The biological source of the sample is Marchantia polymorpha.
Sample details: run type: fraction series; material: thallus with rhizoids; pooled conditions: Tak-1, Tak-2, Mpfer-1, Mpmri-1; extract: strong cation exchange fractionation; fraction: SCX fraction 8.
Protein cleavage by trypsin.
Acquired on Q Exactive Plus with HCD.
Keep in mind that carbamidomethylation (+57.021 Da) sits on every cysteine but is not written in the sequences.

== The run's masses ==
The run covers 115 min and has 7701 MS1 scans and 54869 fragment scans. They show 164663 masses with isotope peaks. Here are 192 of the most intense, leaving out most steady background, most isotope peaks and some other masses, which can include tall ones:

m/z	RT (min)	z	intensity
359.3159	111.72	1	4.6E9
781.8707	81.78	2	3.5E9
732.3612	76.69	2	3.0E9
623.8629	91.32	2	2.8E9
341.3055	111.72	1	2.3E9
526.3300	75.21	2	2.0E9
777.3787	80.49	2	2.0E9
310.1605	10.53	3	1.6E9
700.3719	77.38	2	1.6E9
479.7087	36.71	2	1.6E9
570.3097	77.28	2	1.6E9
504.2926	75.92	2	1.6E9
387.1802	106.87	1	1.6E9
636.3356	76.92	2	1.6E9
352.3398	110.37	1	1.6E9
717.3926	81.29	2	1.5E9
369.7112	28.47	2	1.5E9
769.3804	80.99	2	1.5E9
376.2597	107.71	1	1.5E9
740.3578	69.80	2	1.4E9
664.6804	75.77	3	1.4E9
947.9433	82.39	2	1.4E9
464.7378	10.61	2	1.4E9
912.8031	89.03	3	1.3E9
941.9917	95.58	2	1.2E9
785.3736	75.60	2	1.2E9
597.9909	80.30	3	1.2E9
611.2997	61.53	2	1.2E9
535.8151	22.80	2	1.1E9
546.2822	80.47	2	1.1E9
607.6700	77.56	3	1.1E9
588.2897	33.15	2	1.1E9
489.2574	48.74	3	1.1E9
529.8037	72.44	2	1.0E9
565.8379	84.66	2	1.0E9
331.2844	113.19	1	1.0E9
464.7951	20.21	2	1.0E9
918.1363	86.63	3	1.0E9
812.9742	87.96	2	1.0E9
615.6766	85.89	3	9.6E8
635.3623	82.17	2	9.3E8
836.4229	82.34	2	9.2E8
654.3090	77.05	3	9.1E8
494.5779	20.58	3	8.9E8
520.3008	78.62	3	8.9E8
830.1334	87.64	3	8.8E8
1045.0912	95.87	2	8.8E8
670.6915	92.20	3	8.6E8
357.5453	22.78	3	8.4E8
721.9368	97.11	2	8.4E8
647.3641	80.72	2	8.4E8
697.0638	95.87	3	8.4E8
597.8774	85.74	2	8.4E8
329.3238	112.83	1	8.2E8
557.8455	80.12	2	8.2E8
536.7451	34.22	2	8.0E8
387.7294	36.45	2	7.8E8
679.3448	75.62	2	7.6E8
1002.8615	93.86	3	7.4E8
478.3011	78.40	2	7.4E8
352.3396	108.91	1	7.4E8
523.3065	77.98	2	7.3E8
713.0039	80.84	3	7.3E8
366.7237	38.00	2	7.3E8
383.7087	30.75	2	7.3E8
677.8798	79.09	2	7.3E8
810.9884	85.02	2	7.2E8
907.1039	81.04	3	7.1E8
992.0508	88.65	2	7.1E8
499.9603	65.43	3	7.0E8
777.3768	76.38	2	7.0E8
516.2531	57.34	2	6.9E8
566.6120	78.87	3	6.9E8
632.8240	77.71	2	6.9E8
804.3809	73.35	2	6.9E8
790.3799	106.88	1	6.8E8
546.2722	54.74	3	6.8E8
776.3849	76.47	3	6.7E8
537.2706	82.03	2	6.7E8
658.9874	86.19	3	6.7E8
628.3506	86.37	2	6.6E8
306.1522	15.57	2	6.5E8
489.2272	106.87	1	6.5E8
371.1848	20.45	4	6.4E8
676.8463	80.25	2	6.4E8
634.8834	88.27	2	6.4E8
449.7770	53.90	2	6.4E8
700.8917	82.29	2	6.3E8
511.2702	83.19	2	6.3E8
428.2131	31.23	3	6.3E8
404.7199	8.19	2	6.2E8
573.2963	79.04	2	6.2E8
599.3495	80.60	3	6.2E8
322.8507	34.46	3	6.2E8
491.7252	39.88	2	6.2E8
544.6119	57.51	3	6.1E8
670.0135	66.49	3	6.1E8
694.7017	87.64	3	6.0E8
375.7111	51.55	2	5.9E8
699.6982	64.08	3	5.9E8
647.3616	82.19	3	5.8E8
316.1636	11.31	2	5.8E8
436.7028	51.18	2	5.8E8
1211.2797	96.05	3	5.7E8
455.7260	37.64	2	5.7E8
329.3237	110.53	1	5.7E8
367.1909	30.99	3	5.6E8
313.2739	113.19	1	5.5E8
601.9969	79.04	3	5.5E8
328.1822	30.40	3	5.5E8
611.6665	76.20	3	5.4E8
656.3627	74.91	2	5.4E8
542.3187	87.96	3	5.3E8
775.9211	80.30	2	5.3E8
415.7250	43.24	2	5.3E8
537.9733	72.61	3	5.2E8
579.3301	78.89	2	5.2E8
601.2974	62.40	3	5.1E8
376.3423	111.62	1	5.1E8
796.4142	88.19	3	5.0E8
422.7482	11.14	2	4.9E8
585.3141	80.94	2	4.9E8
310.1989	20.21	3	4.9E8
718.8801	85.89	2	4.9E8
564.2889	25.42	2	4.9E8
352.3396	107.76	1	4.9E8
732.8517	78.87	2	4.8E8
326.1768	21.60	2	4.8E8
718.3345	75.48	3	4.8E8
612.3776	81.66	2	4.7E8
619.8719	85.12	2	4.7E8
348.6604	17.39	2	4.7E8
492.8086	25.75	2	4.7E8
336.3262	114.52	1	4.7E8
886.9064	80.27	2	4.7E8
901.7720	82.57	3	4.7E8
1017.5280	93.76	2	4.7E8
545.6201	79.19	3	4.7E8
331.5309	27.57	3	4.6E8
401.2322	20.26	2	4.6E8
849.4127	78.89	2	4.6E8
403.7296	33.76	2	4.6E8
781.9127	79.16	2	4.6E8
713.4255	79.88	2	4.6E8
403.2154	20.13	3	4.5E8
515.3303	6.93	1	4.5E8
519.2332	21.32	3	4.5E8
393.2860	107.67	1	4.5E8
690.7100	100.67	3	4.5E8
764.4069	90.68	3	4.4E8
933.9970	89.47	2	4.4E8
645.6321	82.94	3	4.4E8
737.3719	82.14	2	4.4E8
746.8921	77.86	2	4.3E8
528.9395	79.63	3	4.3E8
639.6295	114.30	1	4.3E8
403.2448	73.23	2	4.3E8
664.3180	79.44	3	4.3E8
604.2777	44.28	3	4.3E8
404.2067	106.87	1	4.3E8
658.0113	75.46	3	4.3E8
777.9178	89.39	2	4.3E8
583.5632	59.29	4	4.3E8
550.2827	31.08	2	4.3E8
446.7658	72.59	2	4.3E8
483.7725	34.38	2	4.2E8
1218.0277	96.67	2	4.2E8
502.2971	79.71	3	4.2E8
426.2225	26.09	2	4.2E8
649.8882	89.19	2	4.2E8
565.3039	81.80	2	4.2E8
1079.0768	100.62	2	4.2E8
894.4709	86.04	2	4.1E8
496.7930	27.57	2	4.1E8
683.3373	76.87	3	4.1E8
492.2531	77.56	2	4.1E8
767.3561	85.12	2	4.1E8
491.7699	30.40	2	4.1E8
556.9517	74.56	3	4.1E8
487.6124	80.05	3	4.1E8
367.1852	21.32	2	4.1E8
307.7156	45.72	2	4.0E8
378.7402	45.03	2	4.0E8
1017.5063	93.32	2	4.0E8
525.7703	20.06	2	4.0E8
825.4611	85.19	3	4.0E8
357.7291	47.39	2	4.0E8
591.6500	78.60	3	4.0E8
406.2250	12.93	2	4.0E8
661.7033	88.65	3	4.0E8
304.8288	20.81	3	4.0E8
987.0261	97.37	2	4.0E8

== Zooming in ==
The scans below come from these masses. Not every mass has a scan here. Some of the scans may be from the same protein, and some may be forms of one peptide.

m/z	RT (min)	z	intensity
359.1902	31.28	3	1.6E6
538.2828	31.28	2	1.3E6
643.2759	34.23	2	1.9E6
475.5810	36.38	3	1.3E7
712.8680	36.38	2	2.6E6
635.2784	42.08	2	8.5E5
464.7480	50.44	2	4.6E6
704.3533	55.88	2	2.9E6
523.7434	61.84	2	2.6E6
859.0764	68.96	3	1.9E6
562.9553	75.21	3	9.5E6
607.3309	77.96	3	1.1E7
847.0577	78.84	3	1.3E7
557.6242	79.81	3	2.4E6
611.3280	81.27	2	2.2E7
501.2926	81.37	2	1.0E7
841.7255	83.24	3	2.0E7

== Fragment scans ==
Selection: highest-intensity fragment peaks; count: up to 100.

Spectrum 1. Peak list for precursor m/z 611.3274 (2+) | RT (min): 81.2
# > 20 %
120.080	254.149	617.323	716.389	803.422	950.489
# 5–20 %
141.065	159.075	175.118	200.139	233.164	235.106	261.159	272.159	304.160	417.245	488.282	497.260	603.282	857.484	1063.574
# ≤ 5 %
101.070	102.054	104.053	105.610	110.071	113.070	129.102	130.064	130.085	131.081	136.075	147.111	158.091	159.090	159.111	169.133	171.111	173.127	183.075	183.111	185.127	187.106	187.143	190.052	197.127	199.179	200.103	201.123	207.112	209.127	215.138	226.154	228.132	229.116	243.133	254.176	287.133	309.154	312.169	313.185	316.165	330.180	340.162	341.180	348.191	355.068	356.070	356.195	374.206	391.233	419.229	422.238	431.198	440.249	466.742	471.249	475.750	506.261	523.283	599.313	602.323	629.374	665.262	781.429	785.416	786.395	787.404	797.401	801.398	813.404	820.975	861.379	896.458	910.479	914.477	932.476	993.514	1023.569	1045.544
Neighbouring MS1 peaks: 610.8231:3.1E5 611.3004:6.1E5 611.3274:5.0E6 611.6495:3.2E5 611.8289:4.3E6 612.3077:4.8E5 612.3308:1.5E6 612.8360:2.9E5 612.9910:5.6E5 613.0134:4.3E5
Labelled peaks: 175.12 y1+, 304.16 y2+, 417.25 y3+, 488.28 y4+, 617.32 y5+, 716.39 y6+, 803.42 y7+, 950.49 y8+, 475.75 y8++, 1063.57 y9+, 159.08 b2+, 272.16 b3+, 419.23 b4+, 506.26 b5+, 158.09 y1-NH3+, 287.13 y2-NH3+, 599.31 y5-H2O+, 785.42 y7-H2O+, 786.40 y7-NH3+, 932.48 y8-H2O+, 466.74 y8-H2O++, 523.28 y9-H2O++, 141.07 b2-H2O+, 254.15 b3-H2O+, 131.08 a2+, 391.23 a4+, 602.32 precursor-H2O++, 159.11 internal-SV-CO, 185.13 internal-AL, 187.11 internal-SV, 187.14 internal-TL-CO, 197.13 internal-TL-H2O, 201.12 internal-VE-CO, 207.11 internal-FS-CO, 215.14 internal-TL, 229.12 internal-VE, 233.16 internal-LF-CO, 235.11 internal-FS, 243.13 internal-LE, 261.16 internal-LF, 330.18 internal-LFS-H2O, 348.19 internal-LFS, 102.05 imm. E, 120.08 imm. F
Candidate: GTLFSVEALER (confident, 99%)

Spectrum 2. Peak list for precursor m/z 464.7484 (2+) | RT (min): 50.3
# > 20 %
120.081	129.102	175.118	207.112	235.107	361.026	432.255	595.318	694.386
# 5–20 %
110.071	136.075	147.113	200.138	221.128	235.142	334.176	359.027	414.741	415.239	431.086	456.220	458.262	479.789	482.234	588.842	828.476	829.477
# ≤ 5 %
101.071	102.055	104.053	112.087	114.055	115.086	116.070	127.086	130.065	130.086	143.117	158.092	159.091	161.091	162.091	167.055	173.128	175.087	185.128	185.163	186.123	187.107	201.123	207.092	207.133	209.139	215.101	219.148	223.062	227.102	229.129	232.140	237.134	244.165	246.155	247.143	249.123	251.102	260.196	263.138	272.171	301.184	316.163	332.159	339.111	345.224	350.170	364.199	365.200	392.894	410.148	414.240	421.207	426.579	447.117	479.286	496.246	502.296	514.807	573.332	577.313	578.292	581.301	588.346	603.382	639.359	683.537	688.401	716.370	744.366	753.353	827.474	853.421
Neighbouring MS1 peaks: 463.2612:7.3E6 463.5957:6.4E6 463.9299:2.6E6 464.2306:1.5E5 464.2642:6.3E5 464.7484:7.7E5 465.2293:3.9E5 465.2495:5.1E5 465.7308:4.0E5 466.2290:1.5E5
Labelled peaks: 175.12 y1+, 246.16 y2+, 345.22 y3+, 432.26 y4+, 595.32 y5+, 694.39 y6+, 235.11 b2+, 334.18 b3+, 158.09 y1-NH3+, 229.13 y2-NH3+, 414.24 y4-H2O+, 577.31 y5-H2O+, 578.29 y5-NH3+, 316.16 b3-H2O+, 207.11 a2+, 187.11 internal-SV, 219.15 internal-FV-CO, 235.14 internal-VY-CO, 247.14 internal-FV, 251.10 internal-YS, 263.14 internal-VY, 332.16 internal-VYS-H2O, 350.17 internal-VYS, 421.21 internal-YSVA, 112.09 imm. R-NH3, 120.08 imm. F, 136.08 imm. Y
Candidate: SFVYSVAR (confident, 99%)

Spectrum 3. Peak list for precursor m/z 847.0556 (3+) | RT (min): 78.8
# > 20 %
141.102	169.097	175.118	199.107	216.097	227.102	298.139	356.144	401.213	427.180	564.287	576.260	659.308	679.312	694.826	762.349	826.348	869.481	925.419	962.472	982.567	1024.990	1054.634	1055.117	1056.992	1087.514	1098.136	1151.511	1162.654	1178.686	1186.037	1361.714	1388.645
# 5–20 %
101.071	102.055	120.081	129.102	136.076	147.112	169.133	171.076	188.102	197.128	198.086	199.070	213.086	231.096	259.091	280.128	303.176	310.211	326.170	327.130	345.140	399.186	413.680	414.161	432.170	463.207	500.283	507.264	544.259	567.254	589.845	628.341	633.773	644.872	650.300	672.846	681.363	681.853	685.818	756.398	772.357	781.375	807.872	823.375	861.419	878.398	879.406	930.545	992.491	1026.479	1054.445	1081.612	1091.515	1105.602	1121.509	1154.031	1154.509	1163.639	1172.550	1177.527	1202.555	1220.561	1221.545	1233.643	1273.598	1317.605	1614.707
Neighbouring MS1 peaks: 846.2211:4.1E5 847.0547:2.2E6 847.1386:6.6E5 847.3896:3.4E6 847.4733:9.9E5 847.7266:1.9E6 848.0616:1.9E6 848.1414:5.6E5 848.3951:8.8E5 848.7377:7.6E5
Labelled peaks: 175.12 y1+, 303.18 y3+, 507.26 y5+, 564.29 y6+, 679.31 y7+, 826.35 y8+, 413.68 y8++, 925.42 y9+, 463.21 y9++, 1054.45 y10+, 1151.51 y11+, 576.26 y11++, 633.77 y12++, 1056.99 y19++, 1121.51 y20++, 1186.04 y21++, 823.38 y22+++, 169.10 b2+, 298.14 b3+, 427.18 b4+, 781.38 b7+, 1388.65 b12+, 694.83 b12++, 807.87 b14++, 762.35 y8-CH4SO+, 861.42 y9-CH4SO+, 1087.51 y11-CH4SO+, 544.26 y11-CH4SO++, 567.25 y11-H2O++, 1024.99 y19-CH4SO++, 1154.03 y21-CH4SO++, 1177.53 y21-NH3++, 280.13 b3-H2O+, 685.82 b12-H2O++, 141.10 a2+, 399.19 a4+, 199.11 internal-PT, 213.09 internal-DP, 227.10 internal-PE, 231.10 internal-EE-CO, 259.09 internal-EE, 326.17 internal-PEV, 356.14 internal-PEE, 102.06 imm. E, 120.08 imm. F
Candidate: APEEPTRPFFTDPEVM(ox)DGGFGAR (confident, 99%)

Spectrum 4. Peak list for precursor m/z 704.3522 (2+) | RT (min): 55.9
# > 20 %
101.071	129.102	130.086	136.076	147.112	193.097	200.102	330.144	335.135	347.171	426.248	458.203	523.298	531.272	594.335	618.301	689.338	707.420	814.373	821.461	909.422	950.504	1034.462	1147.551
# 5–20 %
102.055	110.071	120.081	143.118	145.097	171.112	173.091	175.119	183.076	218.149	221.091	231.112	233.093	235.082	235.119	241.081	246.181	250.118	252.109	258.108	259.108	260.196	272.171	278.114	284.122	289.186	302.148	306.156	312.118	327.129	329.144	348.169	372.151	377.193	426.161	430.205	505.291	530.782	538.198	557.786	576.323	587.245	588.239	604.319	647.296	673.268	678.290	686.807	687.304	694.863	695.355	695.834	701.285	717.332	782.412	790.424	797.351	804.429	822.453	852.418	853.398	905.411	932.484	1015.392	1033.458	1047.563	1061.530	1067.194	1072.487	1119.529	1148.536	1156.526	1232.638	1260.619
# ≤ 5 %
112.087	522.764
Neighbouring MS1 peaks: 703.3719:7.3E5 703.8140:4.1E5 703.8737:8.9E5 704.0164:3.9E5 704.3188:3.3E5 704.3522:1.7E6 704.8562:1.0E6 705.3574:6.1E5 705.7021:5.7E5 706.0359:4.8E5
Labelled peaks: 147.11 y1+, 218.15 y2+, 289.19 y3+, 426.25 y4+, 523.30 y5+, 594.34 y6+, 707.42 y7+, 821.46 y8+, 950.50 y9+, 259.11 b2+, 330.14 b3+, 458.20 b4+, 587.25 b5+, 701.29 b6+, 814.37 b7+, 1119.53 b10+, 129.10 y1-H2O+, 130.09 y1-NH3+, 804.43 y8-NH3+, 1061.53 y10-NH3+, 530.78 y10-H2O++, 531.27 y10-NH3++, 797.35 b7-NH3+, 231.11 a2+, 302.15 a3+, 430.21 a4+, 695.36 precursor-H2O++, 695.83 precursor-NH3++, 200.10 internal-AQ, 235.12 internal-PH, 258.11 internal-QE, 306.16 internal-APH, 329.14 internal-AQE, 347.17 internal-FAQ, 372.15 internal-QEN, 377.19 internal-APHA, 101.07 imm. Q, 102.06 imm. E, 110.07 imm. H, 120.08 imm. F
Candidate: (pyro)-QFAQENIAPHAAK (confident, 99%)
Further peaks fit a co-eluting peptide: GYNYGYASGMAPR, 2+, precursor 703.81. Ions: 175.12 y1+, 221.09 b2+, 272.17 y2+, 335.14 b3+, 618.30 y6+, 689.34 y7+, 909.42 y9+, 1072.49 y10+

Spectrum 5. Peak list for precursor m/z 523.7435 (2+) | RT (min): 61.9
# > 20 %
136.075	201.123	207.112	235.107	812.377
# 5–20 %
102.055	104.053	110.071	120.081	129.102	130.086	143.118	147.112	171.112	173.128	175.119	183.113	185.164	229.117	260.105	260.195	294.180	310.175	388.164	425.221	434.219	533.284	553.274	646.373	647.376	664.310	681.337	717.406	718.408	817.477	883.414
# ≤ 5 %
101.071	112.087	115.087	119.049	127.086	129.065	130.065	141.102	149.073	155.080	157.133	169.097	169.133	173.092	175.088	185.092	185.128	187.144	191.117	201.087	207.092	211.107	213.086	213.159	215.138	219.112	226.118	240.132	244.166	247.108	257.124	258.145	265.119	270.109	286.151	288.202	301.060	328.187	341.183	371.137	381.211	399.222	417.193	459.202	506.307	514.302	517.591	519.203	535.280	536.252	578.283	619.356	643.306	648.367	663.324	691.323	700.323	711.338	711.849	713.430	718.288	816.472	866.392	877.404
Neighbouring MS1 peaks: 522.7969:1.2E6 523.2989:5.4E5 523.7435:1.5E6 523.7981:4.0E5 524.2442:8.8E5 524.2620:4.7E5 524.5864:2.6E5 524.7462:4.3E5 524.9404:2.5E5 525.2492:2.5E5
Labelled peaks: 147.11 y1+, 294.18 y2+, 425.22 y3+, 553.27 y4+, 681.34 y5+, 812.38 y6+, 883.41 y7+, 235.11 b2+, 129.10 y1-H2O+, 130.09 y1-NH3+, 536.25 y4-NH3+, 664.31 y5-NH3+, 866.39 y7-NH3+, 207.11 a2+, 257.12 internal-QQ, 260.11 internal-MQ, 388.16 internal-MQQ, 459.20 internal-AMQQ, 519.20 internal-MQQM, 101.07 imm. Q, 104.05 imm. M, 120.08 imm. F, 136.08 imm. Y
Candidate: YAMQQMFK (confident, 99%)
Further peaks fit a co-eluting peptide: EVVAIVMQR, 2+, precursor 522.80. Ions: 175.12 y1+, 229.12 b2+, 328.19 b3+, 399.22 b4+, 434.22 y3+, 533.28 y4+, 646.37 y5+, 717.41 y6+, 816.47 y7+

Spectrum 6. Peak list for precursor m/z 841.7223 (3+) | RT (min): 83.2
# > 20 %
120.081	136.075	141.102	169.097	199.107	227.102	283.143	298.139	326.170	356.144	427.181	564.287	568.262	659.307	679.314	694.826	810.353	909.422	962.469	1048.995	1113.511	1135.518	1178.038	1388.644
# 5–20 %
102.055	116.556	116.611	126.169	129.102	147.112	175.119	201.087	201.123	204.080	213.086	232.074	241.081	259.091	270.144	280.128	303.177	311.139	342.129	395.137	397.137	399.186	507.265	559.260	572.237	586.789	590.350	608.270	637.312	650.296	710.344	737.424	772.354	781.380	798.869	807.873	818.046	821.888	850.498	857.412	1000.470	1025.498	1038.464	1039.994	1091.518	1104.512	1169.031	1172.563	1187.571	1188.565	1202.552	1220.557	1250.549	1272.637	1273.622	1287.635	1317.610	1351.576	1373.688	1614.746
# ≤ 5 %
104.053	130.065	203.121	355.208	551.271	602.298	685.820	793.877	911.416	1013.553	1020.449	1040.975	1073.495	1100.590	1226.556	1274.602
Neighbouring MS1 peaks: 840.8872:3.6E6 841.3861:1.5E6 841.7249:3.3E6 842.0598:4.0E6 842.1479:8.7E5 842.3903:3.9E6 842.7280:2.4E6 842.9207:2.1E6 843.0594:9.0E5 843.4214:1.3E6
Relative to scan 3, this peptide measures about 16.00 Da lighter. The peaks in common include that scan's b12+, b12++, b14++, y1+, y3+, y5+, y6+ and y7+. Shifted by that mass, divided by the ion's charge: that scan's y8+ to 810.35, y9+ to 909.42, y10+ to 1038.46, y11+ to 1135.52, y11++ to 568.26.
Labelled peaks: 175.12 y1+, 303.18 y3+, 507.27 y5+, 564.29 y6+, 679.31 y7+, 810.35 y8+, 909.42 y9+, 1038.46 y10+, 1135.52 y11+, 568.26 y11++, 1250.55 y12+, 1000.47 y18++, 1049.00 y19++, 1113.51 y20++, 1178.04 y21++, 1226.56 y22++, 818.05 y22+++, 169.10 b2+, 298.14 b3+, 427.18 b4+, 781.38 b7+, 1025.50 b9+, 1172.56 b10+, 586.79 b10++, 1273.62 b11+, 637.31 b11++, 1388.64 b12+, 694.83 b12++, 1614.75 b14+, 807.87 b14++, 857.41 b15++, 1020.45 y10-H2O+, 559.26 y11-H2O++, 1039.99 y19-H2O++, 1104.51 y20-H2O++, 1169.03 y21-H2O++, 280.13 b3-H2O+, 685.82 b12-H2O++, 798.87 b14-H2O++, 141.10 a2+, 270.14 a3+, 399.19 a4+, 199.11 internal-PT, 213.09 internal-DP, 227.10 internal-PE, 241.08 internal-EE-H2O, 259.09 internal-EE, 326.17 internal-PEV, 342.13 internal-DPE, 355.21 internal-PTR, 356.14 internal-PEE, 572.24 internal-PEVMD, 608.27 internal-PFFTD, 710.34 internal-PEEPTR, 102.06 imm. E, 104.05 imm. M, 120.08 imm. F
Candidate: APEEPTRPFFTDPEVMDGGFGAR (confident, 99%)
Further peaks fit a co-eluting peptide: FYTGDSYIFLQTTK, 2+, precursor 842.42. Ions: 147.11 y1+, 311.14 b2+, 590.35 y5+, 850.50 y7+, 1100.59 y9+, 1272.64 y11+, 1373.69 y12+

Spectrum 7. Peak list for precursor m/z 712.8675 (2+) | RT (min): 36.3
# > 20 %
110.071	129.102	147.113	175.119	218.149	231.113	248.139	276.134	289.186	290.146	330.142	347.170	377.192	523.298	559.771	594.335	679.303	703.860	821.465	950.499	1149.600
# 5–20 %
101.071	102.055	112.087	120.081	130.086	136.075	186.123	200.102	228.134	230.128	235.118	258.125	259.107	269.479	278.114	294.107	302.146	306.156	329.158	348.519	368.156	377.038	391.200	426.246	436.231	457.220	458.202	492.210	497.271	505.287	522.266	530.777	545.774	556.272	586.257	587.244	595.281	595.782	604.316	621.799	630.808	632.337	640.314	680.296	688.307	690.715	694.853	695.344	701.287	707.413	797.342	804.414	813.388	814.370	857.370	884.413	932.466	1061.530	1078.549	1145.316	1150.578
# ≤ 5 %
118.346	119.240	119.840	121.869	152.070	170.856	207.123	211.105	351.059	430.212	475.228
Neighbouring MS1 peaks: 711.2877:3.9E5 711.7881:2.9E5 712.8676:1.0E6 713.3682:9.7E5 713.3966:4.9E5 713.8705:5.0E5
Compared with scan 4, the neutral mass is about 17.03 Da heavier. Shared peaks include scan 4's y2+, y3+, y4+, y5+, y6+, y7+, y8+ and y9+. Shifted by that mass: scan 4's b2+ to 276.13, b3+ to 347.17, b4+ to 475.23.
Labelled peaks: 147.11 y1+, 218.15 y2+, 289.19 y3+, 426.25 y4+, 523.30 y5+, 594.34 y6+, 707.41 y7+, 821.47 y8+, 950.50 y9+, 1078.55 y10+, 1149.60 y11+, 276.13 b2+, 347.17 b3+, 475.23 b4+, 129.10 y1-H2O+, 130.09 y1-NH3+, 1061.53 y10-NH3+, 530.78 y10-H2O++, 258.13 b2-H2O+, 259.11 b2-NH3+, 329.16 b3-H2O+, 330.14 b3-NH3+, 457.22 b4-H2O+, 458.20 b4-NH3+, 586.26 b5-H2O+, 587.24 b5-NH3+, 701.29 b6-NH3+, 813.39 b7-H2O+, 814.37 b7-NH3+, 884.41 b8-H2O+, 559.77 b10-H2O++, 595.28 b11-H2O++, 595.78 b11-NH3++, 630.81 b12-H2O++, 101.07 a1+, 248.14 a2+, 703.86 precursor-H2O++, 200.10 internal-AQ, 207.12 internal-PH-CO, 228.13 internal-NI, 235.12 internal-PH, 306.16 internal-APH, 377.19 internal-APHA, 102.06 imm. E, 110.07 imm. H, 120.08 imm. F
Candidate: QFAQENIAPHAAK (confident, 99%)

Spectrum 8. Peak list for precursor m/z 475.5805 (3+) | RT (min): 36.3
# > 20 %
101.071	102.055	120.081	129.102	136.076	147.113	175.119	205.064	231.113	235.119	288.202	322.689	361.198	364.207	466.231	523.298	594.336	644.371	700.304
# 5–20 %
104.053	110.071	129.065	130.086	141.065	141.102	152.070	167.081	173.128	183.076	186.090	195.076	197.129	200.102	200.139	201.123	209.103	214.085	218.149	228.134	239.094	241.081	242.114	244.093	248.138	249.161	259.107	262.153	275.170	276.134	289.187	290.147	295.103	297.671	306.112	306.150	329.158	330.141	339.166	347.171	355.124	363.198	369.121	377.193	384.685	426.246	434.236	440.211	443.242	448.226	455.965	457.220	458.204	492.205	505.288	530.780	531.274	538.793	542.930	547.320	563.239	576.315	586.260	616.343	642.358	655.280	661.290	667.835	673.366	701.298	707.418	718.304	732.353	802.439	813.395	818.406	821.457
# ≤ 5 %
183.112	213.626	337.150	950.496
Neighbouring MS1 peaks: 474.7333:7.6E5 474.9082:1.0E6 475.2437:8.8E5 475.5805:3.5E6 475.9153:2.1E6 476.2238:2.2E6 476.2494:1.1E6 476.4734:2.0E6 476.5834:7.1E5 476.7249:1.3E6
The same neutral mass as scan 7, at another charge and at about the same time. Shared peaks include scan 7's y2+, y3+, y4+, y5+, y6+, y7+, y8+ and y9+.
Labelled peaks: 147.11 y1+, 218.15 y2+, 289.19 y3+, 426.25 y4+, 213.63 y4++, 523.30 y5+, 262.15 y5++, 594.34 y6+, 297.67 y6++, 707.42 y7+, 821.46 y8+, 950.50 y9+, 276.13 b2+, 347.17 b3+, 129.10 y1-H2O+, 130.09 y1-NH3+, 200.14 y2-H2O+, 201.12 y2-NH3+, 530.78 y10-H2O++, 531.27 y10-NH3++, 259.11 b2-NH3+, 329.16 b3-H2O+, 330.14 b3-NH3+, 457.22 b4-H2O+, 458.20 b4-NH3+, 586.26 b5-H2O+, 700.30 b6-H2O+, 813.40 b7-H2O+, 101.07 a1+, 248.14 a2+, 377.19 internal-APHA, 102.06 imm. E, 110.07 imm. H, 120.08 imm. F
Candidate: QFAQENIAPHAAK (confident, 99%)

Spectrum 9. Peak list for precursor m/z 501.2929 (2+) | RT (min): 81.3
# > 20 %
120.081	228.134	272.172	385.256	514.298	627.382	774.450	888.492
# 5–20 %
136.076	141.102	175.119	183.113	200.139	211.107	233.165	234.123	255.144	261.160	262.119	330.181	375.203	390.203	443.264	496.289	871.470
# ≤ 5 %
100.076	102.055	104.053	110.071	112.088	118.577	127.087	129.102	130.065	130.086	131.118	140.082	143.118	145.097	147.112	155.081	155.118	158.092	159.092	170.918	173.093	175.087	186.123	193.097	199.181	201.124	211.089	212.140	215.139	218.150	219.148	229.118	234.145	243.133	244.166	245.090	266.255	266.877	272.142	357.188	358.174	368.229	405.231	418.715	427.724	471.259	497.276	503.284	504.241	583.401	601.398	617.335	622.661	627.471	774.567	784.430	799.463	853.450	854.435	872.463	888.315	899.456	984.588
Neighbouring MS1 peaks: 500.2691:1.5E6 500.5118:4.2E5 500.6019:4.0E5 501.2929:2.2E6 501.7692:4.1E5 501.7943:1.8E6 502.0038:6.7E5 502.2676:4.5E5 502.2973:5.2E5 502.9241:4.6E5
Labelled peaks: 175.12 y1+, 272.17 y2+, 385.26 y3+, 514.30 y4+, 627.38 y5+, 774.45 y6+, 888.49 y7+, 228.13 b2+, 375.20 b3+, 158.09 y1-NH3+, 255.14 y2-NH3+, 368.23 y3-NH3+, 496.29 y4-H2O+, 497.28 y4-NH3+, 871.47 y7-NH3+, 211.11 b2-NH3+, 357.19 b3-H2O+, 358.17 b3-NH3+, 471.26 b4-NH3+, 200.14 a2+, 215.14 internal-LE-CO, 233.17 internal-FL-CO, 234.12 internal-NF-CO, 243.13 internal-LE, 261.16 internal-FL, 262.12 internal-NF, 390.20 internal-FLE, 503.28 internal-FLEI, 102.06 imm. E, 112.09 imm. R-NH3, 120.08 imm. F
Candidate: INFLEIPR (confident, 99%)

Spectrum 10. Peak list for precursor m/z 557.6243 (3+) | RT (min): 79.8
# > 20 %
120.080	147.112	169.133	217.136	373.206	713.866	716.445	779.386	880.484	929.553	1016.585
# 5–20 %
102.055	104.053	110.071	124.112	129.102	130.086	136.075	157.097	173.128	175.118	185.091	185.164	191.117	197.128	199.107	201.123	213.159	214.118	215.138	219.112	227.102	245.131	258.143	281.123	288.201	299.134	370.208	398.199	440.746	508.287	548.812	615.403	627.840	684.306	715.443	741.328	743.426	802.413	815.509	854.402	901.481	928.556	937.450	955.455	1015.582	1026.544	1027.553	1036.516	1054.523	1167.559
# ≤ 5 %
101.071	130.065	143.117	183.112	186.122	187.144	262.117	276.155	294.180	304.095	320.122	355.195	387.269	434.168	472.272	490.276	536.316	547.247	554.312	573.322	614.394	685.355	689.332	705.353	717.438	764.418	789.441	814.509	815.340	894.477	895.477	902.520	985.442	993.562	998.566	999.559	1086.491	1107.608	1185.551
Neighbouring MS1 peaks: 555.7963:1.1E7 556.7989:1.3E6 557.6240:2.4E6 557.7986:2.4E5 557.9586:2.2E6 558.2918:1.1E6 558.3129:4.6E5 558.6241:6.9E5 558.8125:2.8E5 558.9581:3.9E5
Labelled peaks: 147.11 y1+, 276.16 y2+, 373.21 y3+, 472.27 y4+, 573.32 y5+, 743.43 y7+, 880.48 y8+, 440.75 y8++, 993.56 y9+, 1107.61 y10+, 554.31 y10++, 627.84 y11++, 685.36 y12++, 713.87 y13++, 779.39 y14++, 245.13 b2+, 985.44 b9+, 129.10 y1-H2O+, 130.09 y1-NH3+, 258.14 y2-H2O+, 355.20 y3-H2O+, 705.35 y13-NH3++, 217.14 a2+, 304.10 internal-MGD, 320.12 internal-GDF, 434.17 internal-GDFN, 102.06 imm. E, 104.05 imm. M, 110.07 imm. H, 120.08 imm. F
Candidate: LMGDFNLHGITVPEK (confident, 99%)

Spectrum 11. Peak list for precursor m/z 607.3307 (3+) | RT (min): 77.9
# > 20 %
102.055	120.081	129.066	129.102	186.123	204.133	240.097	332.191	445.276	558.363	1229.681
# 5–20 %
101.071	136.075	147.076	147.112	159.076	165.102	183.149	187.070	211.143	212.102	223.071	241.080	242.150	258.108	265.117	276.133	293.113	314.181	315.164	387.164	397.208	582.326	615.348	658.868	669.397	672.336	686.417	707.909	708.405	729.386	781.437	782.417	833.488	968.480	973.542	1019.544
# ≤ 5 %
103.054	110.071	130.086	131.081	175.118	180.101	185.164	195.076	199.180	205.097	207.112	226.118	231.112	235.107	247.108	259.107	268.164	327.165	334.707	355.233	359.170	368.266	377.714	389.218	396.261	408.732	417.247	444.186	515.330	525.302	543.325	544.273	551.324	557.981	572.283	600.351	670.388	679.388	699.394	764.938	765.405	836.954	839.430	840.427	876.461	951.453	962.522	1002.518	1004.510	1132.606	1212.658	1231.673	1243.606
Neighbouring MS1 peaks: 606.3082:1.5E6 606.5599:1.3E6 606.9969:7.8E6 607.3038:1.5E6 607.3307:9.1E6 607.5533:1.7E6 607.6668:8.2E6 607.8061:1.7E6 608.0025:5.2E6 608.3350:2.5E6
Labelled peaks: 147.11 y1+, 204.13 y2+, 332.19 y3+, 445.28 y4+, 558.36 y5+, 686.42 y6+, 833.49 y7+, 417.25 y7++, 962.52 y8+, 1019.54 y9+, 1229.68 y11+, 615.35 y11++, 679.39 y12++, 707.91 y13++, 781.44 y14++, 258.11 b2+, 129.10 y1-H2O+, 130.09 y1-NH3+, 186.12 y2-H2O+, 314.18 y3-H2O+, 315.16 y3-NH3+, 669.40 y6-NH3+, 408.73 y7-NH3++, 1002.52 y9-NH3+, 1212.66 y11-NH3+, 670.39 y12-H2O++, 699.39 y13-NH3++, 240.10 b2-H2O+, 241.08 b2-NH3+, 387.16 b3-H2O+, 444.19 b4-H2O+, 572.28 b5-H2O+, 782.42 b7-H2O+, 839.43 b8-H2O+, 840.43 b8-NH3+, 968.48 b9-H2O+, 1243.61 b11-H2O+, 102.06 a1+, 159.08 internal-GE-CO, 183.15 internal-PI-CO, 187.07 internal-GE, 205.10 internal-FG, 211.14 internal-PI, 242.15 internal-QL, 268.16 internal-PIG, 276.13 internal-QF, 355.23 internal-QLI, 389.22 internal-FQL, 396.26 internal-GKPI, 397.21 internal-PIGE, 544.27 internal-PIGEF, 672.34 internal-PIGEFQ, 101.07 imm. Q, 120.08 imm. F, 708.41 y13++ 13C
Candidate: EQFGKPIGEFQLIQGK at M+1 (confident, 99%)

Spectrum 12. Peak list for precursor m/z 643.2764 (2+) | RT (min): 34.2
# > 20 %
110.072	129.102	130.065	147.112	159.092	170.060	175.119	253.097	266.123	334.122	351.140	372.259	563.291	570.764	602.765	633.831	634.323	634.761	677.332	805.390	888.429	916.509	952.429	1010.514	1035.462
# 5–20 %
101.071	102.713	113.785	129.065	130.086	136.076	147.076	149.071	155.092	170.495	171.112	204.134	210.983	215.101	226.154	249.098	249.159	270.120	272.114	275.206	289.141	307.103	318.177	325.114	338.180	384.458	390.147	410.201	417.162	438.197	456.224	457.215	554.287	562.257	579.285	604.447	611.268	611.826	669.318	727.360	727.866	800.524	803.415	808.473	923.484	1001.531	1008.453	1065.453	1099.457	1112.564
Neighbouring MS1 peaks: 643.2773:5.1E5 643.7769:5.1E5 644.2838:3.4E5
Labelled peaks: 175.12 y1+, 338.18 y2+, 563.29 y4+, 677.33 y5+, 805.39 y6+, 952.43 y7+, 1099.46 y8+, 334.12 b2+, 888.43 y7-CH4SO+, 1035.46 y8-CH4SO+, 270.12 b2-CH4SO+, 634.76 precursor-NH3++, 101.07 imm. Q, 136.08 imm. Y, 159.09 imm. W
Candidate: WM(ox)M(ox)QNPQYR (confident, 99%)

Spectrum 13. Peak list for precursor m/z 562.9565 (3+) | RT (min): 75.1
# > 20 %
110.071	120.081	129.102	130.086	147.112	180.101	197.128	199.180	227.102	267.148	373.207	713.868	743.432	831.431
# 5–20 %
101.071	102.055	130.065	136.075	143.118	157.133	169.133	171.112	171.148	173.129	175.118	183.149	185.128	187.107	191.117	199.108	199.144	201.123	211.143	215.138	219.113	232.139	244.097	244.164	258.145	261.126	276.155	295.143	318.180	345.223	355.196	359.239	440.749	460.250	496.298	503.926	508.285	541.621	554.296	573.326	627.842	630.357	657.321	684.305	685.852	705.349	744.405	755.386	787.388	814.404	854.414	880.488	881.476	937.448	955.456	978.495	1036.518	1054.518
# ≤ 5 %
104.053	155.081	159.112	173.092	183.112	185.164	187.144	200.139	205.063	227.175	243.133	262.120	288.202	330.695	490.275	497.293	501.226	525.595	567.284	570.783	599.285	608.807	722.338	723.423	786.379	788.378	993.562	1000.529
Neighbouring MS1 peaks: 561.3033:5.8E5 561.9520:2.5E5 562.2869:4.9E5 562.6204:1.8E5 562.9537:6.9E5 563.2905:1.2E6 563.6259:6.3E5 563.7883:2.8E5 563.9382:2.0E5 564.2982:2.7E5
Against scan 10, the neutral mass is about 16.00 Da heavier. Recurring here: scan 10's y3+, y5+, y7+, y8+, y8++, y9+, y11++ and y13++. Shifted by that mass, divided by the ion's charge: that scan's b2+ to 261.13, y14++ to 787.39.
Labelled peaks: 147.11 y1+, 276.16 y2+, 373.21 y3+, 187.11 y3++, 573.33 y5+, 743.43 y7+, 880.49 y8+, 440.75 y8++, 993.56 y9+, 497.29 y9++, 627.84 y11++, 713.87 y13++, 787.39 y14++, 261.13 b2+, 501.23 b9++, 129.10 y1-H2O+, 130.09 y1-NH3+, 258.15 y2-H2O+, 355.20 y3-H2O+, 705.35 y13-NH3++, 755.39 y14-CH4SO++, 197.13 b2-CH4SO+, 937.45 b9-CH4SO+, 599.29 b11-H2O++, 541.62 precursor-CH4SO+++, 102.06 imm. E, 104.05 imm. M, 110.07 imm. H, 120.08 imm. F
Candidate: LM(ox)GDFNLHGITVPEK (confident, 99%)

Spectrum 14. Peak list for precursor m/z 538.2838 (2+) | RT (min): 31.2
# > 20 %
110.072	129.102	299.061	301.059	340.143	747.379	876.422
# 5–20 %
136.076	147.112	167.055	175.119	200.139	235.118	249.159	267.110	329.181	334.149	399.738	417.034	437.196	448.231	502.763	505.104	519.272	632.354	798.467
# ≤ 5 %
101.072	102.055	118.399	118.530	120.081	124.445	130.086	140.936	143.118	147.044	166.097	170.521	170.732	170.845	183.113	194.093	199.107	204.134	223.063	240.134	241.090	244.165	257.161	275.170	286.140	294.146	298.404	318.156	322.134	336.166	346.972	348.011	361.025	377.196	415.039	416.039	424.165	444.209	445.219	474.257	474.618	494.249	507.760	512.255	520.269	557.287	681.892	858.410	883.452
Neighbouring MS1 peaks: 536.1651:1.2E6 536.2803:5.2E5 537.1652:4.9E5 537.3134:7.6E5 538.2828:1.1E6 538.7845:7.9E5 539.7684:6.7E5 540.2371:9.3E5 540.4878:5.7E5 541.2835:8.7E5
Labelled peaks: 175.12 y1+, 377.20 y3+, 448.23 y4+, 519.27 y5+, 632.35 y6+, 747.38 y7+, 876.42 y8+, 502.76 y9++, 200.14 b2+, 329.18 b3+, 444.21 b4+, 557.29 b5+, 858.41 y8-H2O+, 494.25 y9-NH3++, 183.11 b2-NH3+, 102.06 imm. E
Candidate: AKEDLAAAMR (confident, 99%)

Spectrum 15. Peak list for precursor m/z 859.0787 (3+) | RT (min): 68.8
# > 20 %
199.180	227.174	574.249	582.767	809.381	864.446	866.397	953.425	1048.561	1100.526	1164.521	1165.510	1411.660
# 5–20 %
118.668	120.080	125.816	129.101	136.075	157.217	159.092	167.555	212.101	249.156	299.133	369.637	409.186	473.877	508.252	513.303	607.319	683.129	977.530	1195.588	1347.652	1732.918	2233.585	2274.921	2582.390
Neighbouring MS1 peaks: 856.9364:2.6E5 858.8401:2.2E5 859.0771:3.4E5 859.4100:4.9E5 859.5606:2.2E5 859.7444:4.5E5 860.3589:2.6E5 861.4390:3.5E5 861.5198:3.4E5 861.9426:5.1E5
Labelled peaks: 409.19 y3+, 508.25 y4+, 607.32 y5+, 809.38 y7+, 866.40 y8+, 953.43 y9+, 1164.52 y11+, 582.77 y11++, 227.17 b2+, 864.45 b9+, 977.53 b10+, 1048.56 b11+, 1195.59 b12+, 1411.66 b14+, 1100.53 y11-CH4SO+, 574.25 y11-NH3++, 199.18 a2+, 212.10 internal-PN, 299.13 internal-PNS
Candidate: LISGDHIGALAM(ox)SEPNSGSDVVSM(ox)R (fairly confident, 90%)

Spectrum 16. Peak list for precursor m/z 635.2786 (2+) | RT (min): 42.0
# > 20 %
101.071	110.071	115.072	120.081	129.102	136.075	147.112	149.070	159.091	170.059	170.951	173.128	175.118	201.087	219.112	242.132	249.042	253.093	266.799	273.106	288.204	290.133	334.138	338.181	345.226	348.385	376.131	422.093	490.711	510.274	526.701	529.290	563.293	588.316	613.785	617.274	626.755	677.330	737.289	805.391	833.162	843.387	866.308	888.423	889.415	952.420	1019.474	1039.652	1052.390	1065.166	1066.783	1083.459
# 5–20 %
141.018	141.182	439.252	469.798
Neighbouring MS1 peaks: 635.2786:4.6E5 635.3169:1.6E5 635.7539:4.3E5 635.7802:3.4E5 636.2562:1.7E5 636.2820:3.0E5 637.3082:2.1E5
Compared with scan 12, the neutral mass is about 16.00 Da lighter. Recurring here: that scan's y1+, y2+, y4+, y5+, y6+ and y7+. Moved by the same mass: scan 12's y8+ to 1083.46.
Labelled peaks: 175.12 y1+, 338.18 y2+, 563.29 y4+, 677.33 y5+, 805.39 y6+, 952.42 y7+, 1083.46 y8+, 888.42 y7-CH4SO+, 1019.47 y8-CH4SO+, 290.13 a2+, 626.76 precursor-NH3++, 101.07 imm. Q, 136.08 imm. Y, 159.09 imm. W
Candidate: WMM(ox)QNPQYR (confident, 99%)

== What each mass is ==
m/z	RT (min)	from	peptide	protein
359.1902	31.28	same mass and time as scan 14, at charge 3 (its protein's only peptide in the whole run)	AKEDLAAAMR	Uncharacterized protein (A0A176VDQ3) (rests on one peptide)
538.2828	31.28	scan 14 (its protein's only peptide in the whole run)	AKEDLAAAMR	Uncharacterized protein (A0A176VDQ3) (rests on one peptide)
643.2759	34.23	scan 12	WM(ox)M(ox)QNPQYR	Protein TIC 40, chloroplastic (A0A176WRC8)
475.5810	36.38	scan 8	QFAQENIAPHAAK	Isovaleryl-CoA dehydrogenase, mitochondrial (A0A2R6WL09)
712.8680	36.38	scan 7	QFAQENIAPHAAK	Isovaleryl-CoA dehydrogenase, mitochondrial (A0A2R6WL09)
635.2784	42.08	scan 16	WMM(ox)QNPQYR	Protein TIC 40, chloroplastic (A0A176WRC8)
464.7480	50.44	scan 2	SFVYSVAR	Isovaleryl-CoA dehydrogenase, mitochondrial (A0A2R6WL09)
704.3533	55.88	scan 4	(pyro)-QFAQENIAPHAAK	Isovaleryl-CoA dehydrogenase, mitochondrial (A0A2R6WL09)
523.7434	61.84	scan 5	YAMQQMFK	Protein TIC 40, chloroplastic (A0A176WRC8)
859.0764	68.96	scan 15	LISGDHIGALAM(ox)SEPNSGSDVVSM(ox)R	Isovaleryl-CoA dehydrogenase, mitochondrial (A0A2R6WL09)
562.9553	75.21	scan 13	LM(ox)GDFNLHGITVPEK	Isovaleryl-CoA dehydrogenase, mitochondrial (A0A2R6WL09)
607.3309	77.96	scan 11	EQFGKPIGEFQLIQGK at M+1	Isovaleryl-CoA dehydrogenase, mitochondrial (A0A2R6WL09)
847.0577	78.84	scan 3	APEEPTRPFFTDPEVM(ox)DGGFGAR	Protein TIC 40, chloroplastic (A0A176WRC8)
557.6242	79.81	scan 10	LMGDFNLHGITVPEK	Isovaleryl-CoA dehydrogenase, mitochondrial (A0A2R6WL09)
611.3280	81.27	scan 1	GTLFSVEALER	Protein TIC 40, chloroplastic (A0A176WRC8)
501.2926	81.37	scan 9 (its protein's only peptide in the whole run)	INFLEIPR	DM2 domain-containing protein (A0A176WGZ0) (rests on one peptide)
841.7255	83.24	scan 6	APEEPTRPFFTDPEVMDGGFGAR	Protein TIC 40, chloroplastic (A0A176WRC8)

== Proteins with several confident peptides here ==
- Scans 1, 3, 5, 6, 12 and 16: 4 peptides of Protein TIC 40, chloroplastic (AXG93_1154s1420, A0A176WRC8). These scans cover residues 142-149, 270-292, 311-321 and 348-356 of its 495 residues.
- Scans 2, 4, 7, 8, 10, 11, 13 and 15: 5 peptides of Isovaleryl-CoA dehydrogenase, mitochondrial (MARPO_0079s0031, A0A2R6WL09). These scans cover residues 55-67, 83-97, 153-177, 308-323 and 336-343 of its 420 residues.